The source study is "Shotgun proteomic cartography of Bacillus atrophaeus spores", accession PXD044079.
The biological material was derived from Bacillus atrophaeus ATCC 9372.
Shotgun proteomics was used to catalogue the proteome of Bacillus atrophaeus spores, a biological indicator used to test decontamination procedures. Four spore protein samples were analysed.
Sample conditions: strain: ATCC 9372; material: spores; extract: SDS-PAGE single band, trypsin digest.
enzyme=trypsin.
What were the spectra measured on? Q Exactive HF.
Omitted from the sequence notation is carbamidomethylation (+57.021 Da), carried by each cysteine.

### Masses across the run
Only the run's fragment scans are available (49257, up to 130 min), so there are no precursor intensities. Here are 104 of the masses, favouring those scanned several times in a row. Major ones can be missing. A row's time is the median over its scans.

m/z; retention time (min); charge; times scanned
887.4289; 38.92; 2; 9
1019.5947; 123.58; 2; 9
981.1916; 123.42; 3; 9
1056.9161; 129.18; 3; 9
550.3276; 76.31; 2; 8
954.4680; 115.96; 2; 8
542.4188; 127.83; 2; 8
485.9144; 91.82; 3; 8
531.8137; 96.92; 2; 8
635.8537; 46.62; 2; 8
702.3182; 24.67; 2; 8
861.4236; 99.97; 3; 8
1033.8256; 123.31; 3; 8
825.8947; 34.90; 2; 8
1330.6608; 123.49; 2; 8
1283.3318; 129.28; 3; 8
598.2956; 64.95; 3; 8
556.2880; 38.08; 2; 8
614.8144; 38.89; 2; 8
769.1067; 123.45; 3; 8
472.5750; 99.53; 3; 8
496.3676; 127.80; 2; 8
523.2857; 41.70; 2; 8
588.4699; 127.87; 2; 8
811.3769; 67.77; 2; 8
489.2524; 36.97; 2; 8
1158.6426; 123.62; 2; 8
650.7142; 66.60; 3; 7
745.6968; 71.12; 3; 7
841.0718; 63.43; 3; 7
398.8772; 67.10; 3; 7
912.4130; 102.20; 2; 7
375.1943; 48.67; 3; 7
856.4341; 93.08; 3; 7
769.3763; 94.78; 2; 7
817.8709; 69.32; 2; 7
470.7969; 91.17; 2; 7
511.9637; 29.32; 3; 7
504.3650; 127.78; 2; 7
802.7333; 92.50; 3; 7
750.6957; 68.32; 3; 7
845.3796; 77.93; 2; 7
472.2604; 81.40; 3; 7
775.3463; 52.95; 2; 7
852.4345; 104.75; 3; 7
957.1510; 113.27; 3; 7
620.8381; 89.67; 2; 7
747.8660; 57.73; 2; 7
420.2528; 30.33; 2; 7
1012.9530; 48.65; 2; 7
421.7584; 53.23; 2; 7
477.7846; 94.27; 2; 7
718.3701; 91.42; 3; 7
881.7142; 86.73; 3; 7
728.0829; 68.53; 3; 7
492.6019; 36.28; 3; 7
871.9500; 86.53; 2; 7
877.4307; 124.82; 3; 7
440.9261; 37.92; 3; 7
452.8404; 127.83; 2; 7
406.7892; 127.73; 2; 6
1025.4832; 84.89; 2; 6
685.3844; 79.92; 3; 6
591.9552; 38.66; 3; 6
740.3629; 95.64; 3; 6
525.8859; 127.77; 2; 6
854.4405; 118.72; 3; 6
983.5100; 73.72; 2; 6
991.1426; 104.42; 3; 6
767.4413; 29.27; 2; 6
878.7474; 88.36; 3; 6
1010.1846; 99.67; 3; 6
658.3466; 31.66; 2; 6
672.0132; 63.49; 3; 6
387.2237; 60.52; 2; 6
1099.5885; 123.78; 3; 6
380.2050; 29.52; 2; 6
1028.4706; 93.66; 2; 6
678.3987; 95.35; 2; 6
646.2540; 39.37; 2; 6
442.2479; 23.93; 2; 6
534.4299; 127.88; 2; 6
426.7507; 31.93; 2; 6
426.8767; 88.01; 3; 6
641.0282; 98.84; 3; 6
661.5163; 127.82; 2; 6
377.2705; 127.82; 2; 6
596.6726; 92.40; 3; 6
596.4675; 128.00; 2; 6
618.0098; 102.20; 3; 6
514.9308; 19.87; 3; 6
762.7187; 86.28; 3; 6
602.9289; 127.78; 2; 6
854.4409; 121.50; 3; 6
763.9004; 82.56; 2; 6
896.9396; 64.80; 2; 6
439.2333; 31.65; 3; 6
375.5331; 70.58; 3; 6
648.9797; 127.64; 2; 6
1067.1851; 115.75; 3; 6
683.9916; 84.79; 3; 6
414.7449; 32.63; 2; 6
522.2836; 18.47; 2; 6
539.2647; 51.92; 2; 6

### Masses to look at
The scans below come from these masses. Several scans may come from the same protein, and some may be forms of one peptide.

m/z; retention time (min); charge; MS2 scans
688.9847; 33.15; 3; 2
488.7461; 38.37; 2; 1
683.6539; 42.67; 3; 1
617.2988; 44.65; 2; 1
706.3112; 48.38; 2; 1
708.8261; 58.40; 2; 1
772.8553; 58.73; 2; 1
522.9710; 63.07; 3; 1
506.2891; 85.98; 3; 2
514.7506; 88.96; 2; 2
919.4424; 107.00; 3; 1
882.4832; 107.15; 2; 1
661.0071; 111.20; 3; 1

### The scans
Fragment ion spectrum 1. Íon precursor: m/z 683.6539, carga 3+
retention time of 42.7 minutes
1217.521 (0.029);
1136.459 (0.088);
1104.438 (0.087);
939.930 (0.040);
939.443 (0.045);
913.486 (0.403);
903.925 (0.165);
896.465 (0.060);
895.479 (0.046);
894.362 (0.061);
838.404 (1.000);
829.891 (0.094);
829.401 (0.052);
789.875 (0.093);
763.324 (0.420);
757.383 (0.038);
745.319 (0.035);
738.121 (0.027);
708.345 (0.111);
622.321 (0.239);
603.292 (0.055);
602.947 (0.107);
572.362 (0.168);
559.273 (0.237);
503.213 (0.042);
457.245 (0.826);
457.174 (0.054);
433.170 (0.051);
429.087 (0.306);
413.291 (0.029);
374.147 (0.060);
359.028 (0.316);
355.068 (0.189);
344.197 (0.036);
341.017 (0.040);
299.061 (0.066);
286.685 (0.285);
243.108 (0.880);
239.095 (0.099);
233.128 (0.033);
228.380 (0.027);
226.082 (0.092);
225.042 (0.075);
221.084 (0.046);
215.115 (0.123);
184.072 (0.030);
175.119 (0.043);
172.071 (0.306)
Fragment assignments:
838.40 y14 2+
243.11 b3
457.25 y7 2+
913.49 y7
172.07 b2
286.69 y4 2+
622.32 y10 2+
572.36 y4
903.93 y15 2+
215.12 a3
708.35 y12 2+
602.95 y15 3+
829.89 y14-NH3 2+
789.88 y13 2+
226.08 b3-NH3
1136.46 b11
374.15 b4
896.47 y7-NH3
829.40 y14-H2O 2+
433.17 internal PYGD
895.48 y7-H2O
939.44 y16 2+
175.12 y1
344.20 y5 2+
Proposed peptide: NGAMPYGDKSDPEDIRQR [confident]
Source protein: RNA-binding protein (BATR1942_03150, A0ABM5LUR0)

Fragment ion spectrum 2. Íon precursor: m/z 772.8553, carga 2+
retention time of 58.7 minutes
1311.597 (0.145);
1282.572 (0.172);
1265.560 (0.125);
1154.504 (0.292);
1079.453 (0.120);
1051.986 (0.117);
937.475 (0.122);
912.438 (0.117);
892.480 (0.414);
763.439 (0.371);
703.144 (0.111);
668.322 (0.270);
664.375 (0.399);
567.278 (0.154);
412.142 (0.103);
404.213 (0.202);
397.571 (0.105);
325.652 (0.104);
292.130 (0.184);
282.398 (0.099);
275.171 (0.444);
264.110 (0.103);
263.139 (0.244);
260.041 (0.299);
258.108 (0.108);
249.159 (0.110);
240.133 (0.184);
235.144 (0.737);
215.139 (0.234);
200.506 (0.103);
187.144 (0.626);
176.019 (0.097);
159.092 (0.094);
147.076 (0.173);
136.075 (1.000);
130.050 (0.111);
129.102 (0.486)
Fragment assignments:
136.08 Y immonium
235.14 a2
275.17 y2
1154.50 y9
668.32 y5
263.14 b2
404.21 y3
292.13 internal YQ
147.08 y1
1282.57 y10
567.28 y4
1265.56 y10-NH3
130.05 y1-NH3
258.11 internal QE
159.09 W immonium
Proposed peptide: VYQENGWTYEKQ [confident]
Source protein: RNA-binding protein (BATR1942_03150, A0ABM5LUR0)

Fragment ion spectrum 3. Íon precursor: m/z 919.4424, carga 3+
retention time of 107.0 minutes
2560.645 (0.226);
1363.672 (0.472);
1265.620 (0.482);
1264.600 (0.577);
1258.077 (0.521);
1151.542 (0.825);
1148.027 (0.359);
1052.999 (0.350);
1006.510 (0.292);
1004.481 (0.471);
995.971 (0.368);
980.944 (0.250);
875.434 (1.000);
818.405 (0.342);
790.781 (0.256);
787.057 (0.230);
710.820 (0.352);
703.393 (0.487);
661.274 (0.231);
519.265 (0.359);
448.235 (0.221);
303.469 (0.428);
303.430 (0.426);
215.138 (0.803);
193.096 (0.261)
Fragment assignments:
875.43 y8
1151.54 y10
215.14 a2
703.39 y6
1363.67 y12
1004.48 y9
519.27 y4
818.41 y7
448.24 y3
Proposed peptide: ELGYECQVDNGKVIFEGDALAICR [probable]
Source protein: Methylase with RNA interaction domain (BATR1942_08940, A0ABM5LXW3)

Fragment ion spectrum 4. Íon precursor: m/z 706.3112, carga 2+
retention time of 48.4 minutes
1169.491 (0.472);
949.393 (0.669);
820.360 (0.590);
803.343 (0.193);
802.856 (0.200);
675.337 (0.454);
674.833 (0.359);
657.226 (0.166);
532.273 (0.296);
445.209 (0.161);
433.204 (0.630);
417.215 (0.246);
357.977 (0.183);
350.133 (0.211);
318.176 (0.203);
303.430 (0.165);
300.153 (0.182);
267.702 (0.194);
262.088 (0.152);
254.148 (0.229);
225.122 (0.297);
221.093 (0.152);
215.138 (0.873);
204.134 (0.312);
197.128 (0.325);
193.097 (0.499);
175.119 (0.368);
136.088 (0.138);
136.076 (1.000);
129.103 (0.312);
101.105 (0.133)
Fragment assignments:
136.08 Y immonium
215.14 a2
949.39 y8
433.20 y4
820.36 y7
193.10 internal GY-CO
1169.49 y10
129.10 y1-H2O
204.13 y2
225.12 b2-H2O
532.27 y5
350.13 internal GYE
318.18 y3
803.34 y7-NH3
300.15 b3
445.21 b4-H2O
221.09 internal GY
Proposed peptide: ELGYECQVDNGK [confident]
Source protein: Methylase with RNA interaction domain (BATR1942_08940, A0ABM5LXW3)

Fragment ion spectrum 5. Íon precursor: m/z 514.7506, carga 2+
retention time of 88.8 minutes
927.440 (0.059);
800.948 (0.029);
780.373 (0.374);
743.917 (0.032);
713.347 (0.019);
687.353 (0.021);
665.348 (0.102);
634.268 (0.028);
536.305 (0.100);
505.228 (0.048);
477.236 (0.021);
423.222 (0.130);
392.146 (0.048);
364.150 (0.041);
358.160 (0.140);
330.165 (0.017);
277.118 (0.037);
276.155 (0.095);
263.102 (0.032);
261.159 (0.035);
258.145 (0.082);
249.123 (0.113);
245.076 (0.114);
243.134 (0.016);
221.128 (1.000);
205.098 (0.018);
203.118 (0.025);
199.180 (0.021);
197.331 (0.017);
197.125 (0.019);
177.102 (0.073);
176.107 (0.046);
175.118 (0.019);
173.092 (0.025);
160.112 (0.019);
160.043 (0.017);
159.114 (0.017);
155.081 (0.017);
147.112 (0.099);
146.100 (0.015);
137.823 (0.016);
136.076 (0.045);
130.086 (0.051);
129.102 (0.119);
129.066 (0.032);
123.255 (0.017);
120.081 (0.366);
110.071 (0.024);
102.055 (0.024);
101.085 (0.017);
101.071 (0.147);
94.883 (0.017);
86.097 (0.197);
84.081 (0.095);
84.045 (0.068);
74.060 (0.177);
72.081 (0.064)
Fragment assignments:
221.13 a2
780.37 y6
120.08 F immonium
86.10 L/I immonium
74.06 a1
358.16 internal DEL
423.22 y3
129.10 y1-H2O
245.08 internal DE
249.12 b2
665.35 y5
536.31 y4
147.11 y1
84.08 K-NH3 immonium
276.16 y2
258.15 y2-H2O
84.05 E-H2O immonium
927.44 y7
130.09 y1-NH3
392.15 internal FDE
505.23 internal FDEL
364.15 b3
277.12 internal FE
261.16 internal LF
263.10 internal FD
102.06 E immonium
243.13 internal EL
Proposed peptide: TFDELFEK [confident]
Source protein: Methylase with RNA interaction domain (BATR1942_08940, A0ABM5LXW3)

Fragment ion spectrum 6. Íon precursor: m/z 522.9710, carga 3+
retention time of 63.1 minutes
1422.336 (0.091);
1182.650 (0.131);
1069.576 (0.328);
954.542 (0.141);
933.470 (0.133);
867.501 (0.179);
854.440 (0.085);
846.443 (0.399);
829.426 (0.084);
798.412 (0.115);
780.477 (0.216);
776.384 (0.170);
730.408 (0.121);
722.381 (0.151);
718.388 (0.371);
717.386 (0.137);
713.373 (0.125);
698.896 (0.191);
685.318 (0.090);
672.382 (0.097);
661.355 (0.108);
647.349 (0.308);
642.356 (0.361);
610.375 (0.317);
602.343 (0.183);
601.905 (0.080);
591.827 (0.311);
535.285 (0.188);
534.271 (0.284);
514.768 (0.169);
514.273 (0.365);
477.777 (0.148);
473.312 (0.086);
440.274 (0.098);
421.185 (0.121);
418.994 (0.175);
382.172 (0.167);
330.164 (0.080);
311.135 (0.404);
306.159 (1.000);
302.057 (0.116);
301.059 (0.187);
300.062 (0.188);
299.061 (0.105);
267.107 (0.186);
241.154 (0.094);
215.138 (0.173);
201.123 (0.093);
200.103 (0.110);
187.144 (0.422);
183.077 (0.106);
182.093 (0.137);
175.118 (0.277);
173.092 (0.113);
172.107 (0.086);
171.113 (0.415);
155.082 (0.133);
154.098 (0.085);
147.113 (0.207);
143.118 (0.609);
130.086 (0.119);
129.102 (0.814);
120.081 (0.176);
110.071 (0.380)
Fragment assignments:
143.12 a2
171.11 b2
110.07 H immonium
642.36 y12 2+
1069.58 y10
610.38 y5
591.83 y11 2+
175.12 y1
780.48 y7
698.90 y13 2+
535.29 y10 2+
867.50 y8
477.78 y9 2+
954.54 y9
1182.65 y11
440.27 y3
330.16 internal TLD
Proposed peptide: AVITLDSSGIGLHKR [confident]
Source protein: Methylase with RNA interaction domain (BATR1942_08940, A0ABM5LXW3)
Probably co-isolated: QAQAILDMR, 2+, precursor 523.28. Ions: b2 200.10, y2 306.16, y3 421.19, y4 534.27, y5 647.35, y6 718.39, y7 846.44

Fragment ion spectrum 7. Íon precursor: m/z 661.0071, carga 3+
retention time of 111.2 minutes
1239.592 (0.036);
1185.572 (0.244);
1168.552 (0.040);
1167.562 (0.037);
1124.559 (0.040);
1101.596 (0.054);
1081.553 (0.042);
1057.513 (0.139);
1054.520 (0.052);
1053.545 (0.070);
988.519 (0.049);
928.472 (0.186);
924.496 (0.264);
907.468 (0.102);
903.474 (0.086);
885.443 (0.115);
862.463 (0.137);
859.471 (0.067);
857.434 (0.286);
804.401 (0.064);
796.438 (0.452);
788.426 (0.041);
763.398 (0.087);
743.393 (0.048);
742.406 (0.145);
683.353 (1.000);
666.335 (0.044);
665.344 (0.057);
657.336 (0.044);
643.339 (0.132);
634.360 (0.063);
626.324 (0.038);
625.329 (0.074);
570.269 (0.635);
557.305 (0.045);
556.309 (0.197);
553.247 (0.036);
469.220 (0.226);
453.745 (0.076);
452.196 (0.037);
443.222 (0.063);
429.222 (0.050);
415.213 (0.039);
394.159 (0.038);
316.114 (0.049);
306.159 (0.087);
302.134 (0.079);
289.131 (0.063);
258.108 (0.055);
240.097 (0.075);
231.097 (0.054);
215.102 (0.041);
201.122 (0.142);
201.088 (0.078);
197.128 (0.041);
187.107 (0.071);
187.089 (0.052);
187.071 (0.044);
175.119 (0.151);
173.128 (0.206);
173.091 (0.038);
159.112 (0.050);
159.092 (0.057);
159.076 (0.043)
Fragment assignments:
683.35 y5
570.27 y4
796.44 y6
857.43 b8
924.50 y7
1185.57 b11
469.22 y3
173.13 internal LS-CO
556.31 b5
928.47 b9
175.12 y1
742.41 b7
201.12 internal LS
1057.51 b10
643.34 b6
907.47 y7-NH3
306.16 y2
302.13 internal SVD
201.09 internal AE
453.75 y7-H2O 2+
240.10 internal EQ-H2O
625.33 b6-H2O
187.11 internal SV
1053.55 y8
289.13 y2-NH3
443.22 b4
665.34 y5-H2O
258.11 internal EQ
159.11 internal SV-CO
429.22 b8 2+
316.11 internal DAE
187.07 internal DA
159.08 internal DA-CO
215.10 internal VD
1168.55 b11-NH3
173.09 internal AE-CO
1167.56 b11-H2O
452.20 y3-NH3
1239.59 y10
553.25 y4-NH3
Proposed peptide: KQDALSVDAEQILTYMR [confident]
Source protein: RNA-binding protein (BATR1942_03150, A0ABM5LUR0)

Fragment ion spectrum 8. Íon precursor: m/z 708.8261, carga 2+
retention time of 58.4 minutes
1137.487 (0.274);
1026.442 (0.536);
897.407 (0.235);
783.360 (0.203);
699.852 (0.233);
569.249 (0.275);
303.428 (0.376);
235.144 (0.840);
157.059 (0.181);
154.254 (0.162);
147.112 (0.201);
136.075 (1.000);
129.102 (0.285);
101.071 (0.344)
Fragment assignments:
136.08 Y immonium
235.14 a2
1026.44 y8
101.07 Q immonium
129.10 y1-H2O
569.25 y9-NH3 2+
1137.49 y9-NH3
897.41 y7
783.36 y6
147.11 y1
Proposed peptide: VYQENGWTYEK [probable]
Source protein: RNA-binding protein (BATR1942_03150, A0ABM5LUR0)

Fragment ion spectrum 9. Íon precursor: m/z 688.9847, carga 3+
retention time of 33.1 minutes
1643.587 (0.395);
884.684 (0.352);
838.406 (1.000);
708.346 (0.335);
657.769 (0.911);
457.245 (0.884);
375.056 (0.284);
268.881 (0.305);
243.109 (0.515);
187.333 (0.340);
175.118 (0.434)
Relative to scan 1, this peptide measures about 15.99 Da heavier. The peaks in common include that scan's b3, y1, y7 2+, y12 2+ and y14 2+.
Fragment assignments:
838.41 y14 2+
457.25 y7 2+
243.11 b3
175.12 y1
708.35 y12 2+
Proposed peptide: NGAM(+15.99)PYGDKSDPEDIRQR [probable]
Source protein: RNA-binding protein (BATR1942_03150, A0ABM5LUR0)

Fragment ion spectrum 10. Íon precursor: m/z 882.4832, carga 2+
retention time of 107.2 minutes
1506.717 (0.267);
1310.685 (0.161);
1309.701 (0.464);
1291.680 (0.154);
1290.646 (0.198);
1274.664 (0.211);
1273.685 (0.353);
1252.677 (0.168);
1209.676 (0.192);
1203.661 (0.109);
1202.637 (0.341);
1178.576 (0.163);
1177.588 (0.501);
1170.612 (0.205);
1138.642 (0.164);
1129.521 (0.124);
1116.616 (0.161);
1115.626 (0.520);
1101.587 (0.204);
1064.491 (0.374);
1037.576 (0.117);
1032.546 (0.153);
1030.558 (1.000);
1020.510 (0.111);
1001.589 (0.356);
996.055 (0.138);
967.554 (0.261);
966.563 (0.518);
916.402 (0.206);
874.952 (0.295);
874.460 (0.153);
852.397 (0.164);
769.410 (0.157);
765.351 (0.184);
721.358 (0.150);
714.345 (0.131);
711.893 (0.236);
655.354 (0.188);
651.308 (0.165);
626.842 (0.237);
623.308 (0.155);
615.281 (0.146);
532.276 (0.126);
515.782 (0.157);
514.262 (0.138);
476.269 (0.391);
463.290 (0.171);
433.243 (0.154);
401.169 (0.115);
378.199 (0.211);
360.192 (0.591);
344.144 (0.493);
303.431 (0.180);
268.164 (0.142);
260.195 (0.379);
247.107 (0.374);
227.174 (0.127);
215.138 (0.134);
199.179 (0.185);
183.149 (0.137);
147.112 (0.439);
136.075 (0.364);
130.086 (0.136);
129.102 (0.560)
Fragment assignments:
1030.56 y10
360.19 b3-H2O
129.10 y1-H2O
966.56 y10-CH4SO
147.11 y1
247.11 b2-H2O
136.08 Y immonium
1273.69 y13
1202.64 y12
378.20 b3
1101.59 y11
1209.68 y13-CH4SO
1138.64 y12-CH4SO
515.78 y10 2+
615.28 internal PM(+15.99)GIEA
130.09 y1-NH3
Proposed peptide: YTLIATAPM(+15.99)GIEAVVAK [probable]
Source protein: Methylase with RNA interaction domain (BATR1942_08940, A0ABM5LXW3)
Probably co-isolated: LDDIGHNGLELISEIK, 2+, precursor 883.47. Ions: y2 260.20, b3 344.14, y4 476.27, b6 651.31, b7 765.35, y9 1001.59, b10 1064.49, y10 1115.63, y11 1252.68, y12 1309.70

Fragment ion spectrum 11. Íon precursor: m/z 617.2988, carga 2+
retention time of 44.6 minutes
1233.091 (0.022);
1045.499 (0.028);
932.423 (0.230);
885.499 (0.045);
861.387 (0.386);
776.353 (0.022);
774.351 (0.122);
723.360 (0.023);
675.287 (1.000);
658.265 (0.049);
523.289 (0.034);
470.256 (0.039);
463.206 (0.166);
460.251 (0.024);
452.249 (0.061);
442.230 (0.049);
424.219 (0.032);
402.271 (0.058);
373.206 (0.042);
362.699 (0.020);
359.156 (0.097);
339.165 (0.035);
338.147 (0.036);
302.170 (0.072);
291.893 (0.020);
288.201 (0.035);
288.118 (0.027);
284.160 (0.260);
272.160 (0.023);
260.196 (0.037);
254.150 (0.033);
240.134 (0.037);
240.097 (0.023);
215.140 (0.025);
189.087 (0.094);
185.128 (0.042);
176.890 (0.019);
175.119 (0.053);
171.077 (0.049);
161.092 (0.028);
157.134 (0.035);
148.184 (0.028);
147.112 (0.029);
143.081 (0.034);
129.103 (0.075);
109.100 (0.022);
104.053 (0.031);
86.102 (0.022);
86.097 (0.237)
Fragment assignments:
675.29 y5
861.39 y7
284.16 b3-H2O
86.10 L/I immonium
932.42 y8
463.21 y3
774.35 y6
189.09 b2
302.17 b3
175.12 y1
658.27 y5-NH3
171.08 b2-H2O
442.23 b5-H2O
185.13 internal LA
373.21 b4
338.15 y5 2+
157.13 internal LA-CO
254.15 internal LAS-H2O
1045.50 y9
161.09 a2
215.14 internal TL
272.16 internal LAS
Proposed peptide: STLASVPDCQR [confident]
Source protein: Methylase with RNA interaction domain (BATR1942_08940, A0ABM5LXW3)

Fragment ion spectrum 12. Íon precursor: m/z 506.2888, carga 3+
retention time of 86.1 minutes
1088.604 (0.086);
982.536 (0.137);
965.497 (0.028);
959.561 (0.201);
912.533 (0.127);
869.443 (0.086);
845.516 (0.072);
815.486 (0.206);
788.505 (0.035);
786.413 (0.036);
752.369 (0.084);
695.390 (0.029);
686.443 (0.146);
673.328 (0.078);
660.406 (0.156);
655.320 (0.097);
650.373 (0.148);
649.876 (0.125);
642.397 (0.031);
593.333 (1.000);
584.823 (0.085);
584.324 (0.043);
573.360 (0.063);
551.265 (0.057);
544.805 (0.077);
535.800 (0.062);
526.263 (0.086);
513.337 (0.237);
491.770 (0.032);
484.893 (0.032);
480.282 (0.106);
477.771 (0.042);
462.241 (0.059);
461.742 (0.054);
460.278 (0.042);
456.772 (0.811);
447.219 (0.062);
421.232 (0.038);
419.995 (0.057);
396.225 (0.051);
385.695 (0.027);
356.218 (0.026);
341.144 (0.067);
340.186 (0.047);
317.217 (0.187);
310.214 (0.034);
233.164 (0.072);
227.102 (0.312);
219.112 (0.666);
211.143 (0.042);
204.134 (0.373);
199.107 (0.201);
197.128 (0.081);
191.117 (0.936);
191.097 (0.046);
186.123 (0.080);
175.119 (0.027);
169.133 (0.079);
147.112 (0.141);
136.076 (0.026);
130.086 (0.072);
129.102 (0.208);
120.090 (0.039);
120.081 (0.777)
Fragment assignments:
593.33 y11 2+
191.12 a2
120.08 F immonium
219.11 b2
204.13 y2
227.10 internal PE
513.34 y5
129.10 y1-H2O
199.11 internal PE-CO
959.56 y9
317.22 y3
660.41 y6
650.37 y12 2+ iso1
147.11 y1
649.88 y12 2+
480.28 y9 2+
1088.60 y10
526.26 internal PENGK
584.82 y11-NH3 2+
197.13 internal PV
186.12 y2-H2O
169.13 internal PV-CO
673.33 internal PENGKF
544.81 y10 2+
845.52 y8
130.09 y1-NH3
341.14 internal PEN
535.80 y10-H2O 2+
340.19 internal IPE
584.32 y11-H2O 2+
211.14 internal IP
788.51 y7
310.21 internal PVI
Proposed peptide: AFIPENGKFPVIGK [confident]
Source protein: Methylase with RNA interaction domain (BATR1942_08940, A0ABM5LXW3)

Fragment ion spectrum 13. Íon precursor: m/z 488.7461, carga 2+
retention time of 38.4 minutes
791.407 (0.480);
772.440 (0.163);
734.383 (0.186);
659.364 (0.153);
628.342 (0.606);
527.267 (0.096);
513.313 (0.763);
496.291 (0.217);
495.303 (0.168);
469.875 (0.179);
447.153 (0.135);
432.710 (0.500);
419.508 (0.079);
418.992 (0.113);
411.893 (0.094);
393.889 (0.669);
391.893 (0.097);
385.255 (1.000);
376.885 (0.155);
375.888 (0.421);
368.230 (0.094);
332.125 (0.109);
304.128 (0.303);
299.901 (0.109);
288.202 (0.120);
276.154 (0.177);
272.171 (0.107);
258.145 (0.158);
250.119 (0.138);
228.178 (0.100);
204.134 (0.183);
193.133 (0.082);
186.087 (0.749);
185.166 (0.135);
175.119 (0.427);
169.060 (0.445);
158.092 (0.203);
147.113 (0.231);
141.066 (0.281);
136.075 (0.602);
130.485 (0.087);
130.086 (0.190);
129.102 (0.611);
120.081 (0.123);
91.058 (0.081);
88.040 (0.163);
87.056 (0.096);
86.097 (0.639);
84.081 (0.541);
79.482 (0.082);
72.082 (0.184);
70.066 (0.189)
Fragment assignments:
385.26 y3
513.31 y4
186.09 b2
86.10 L/I immonium
628.34 y5
136.08 Y immonium
791.41 y6
169.06 b2-NH3
175.12 y1
496.29 y4-NH3
158.09 a2
70.07 P immonium
495.30 y4-H2O
88.04 D immonium
447.15 b4-NH3
288.20 y2
332.13 b3-NH3
87.06 N immonium
368.23 y3-NH3
Proposed peptide: ANYDQPLR [confident]
Source protein: Methylase with RNA interaction domain (BATR1942_08940, A0ABM5LXW3)

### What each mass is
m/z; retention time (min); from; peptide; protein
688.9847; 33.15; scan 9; NGAM(+15.99)PYGDKSDPEDIRQR; RNA-binding protein (A0ABM5LUR0)
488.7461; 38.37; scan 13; ANYDQPLR; Methylase with RNA interaction domain (A0ABM5LXW3)
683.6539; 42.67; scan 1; NGAMPYGDKSDPEDIRQR; RNA-binding protein (A0ABM5LUR0)
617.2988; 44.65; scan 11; STLASVPDCQR; Methylase with RNA interaction domain (A0ABM5LXW3)
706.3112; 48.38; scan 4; ELGYECQVDNGK; Methylase with RNA interaction domain (A0ABM5LXW3)
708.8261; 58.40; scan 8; VYQENGWTYEK; RNA-binding protein (A0ABM5LUR0)
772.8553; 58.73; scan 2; VYQENGWTYEKQ; RNA-binding protein (A0ABM5LUR0)
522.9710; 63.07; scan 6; AVITLDSSGIGLHKR; Methylase with RNA interaction domain (A0ABM5LXW3)
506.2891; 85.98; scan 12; AFIPENGKFPVIGK; Methylase with RNA interaction domain (A0ABM5LXW3)
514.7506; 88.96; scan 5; TFDELFEK; Methylase with RNA interaction domain (A0ABM5LXW3)
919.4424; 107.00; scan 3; ELGYECQVDNGKVIFEGDALAICR; Methylase with RNA interaction domain (A0ABM5LXW3)
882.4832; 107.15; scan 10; YTLIATAPM(+15.99)GIEAVVAK; Methylase with RNA interaction domain (A0ABM5LXW3)
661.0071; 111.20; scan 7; KQDALSVDAEQILTYMR; RNA-binding protein (A0ABM5LUR0)

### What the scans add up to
- Scans 1, 2, 7, 8 and 9: 4 peptides of RNA-binding protein (BATR1942_03150, A0ABM5LUR0). These scans cover residues 214-230, 233-250 and 271-282 of its 282 residues.
- Scans 3, 4, 5, 6, 10, 11, 12 and 13: 8 peptides of Methylase with RNA interaction domain (BATR1942_08940, A0ABM5LXW3). These scans cover residues 4-20, 24-47, 69-76, 84-97, 101-111, 150-164 and 248-255 of its 385 residues.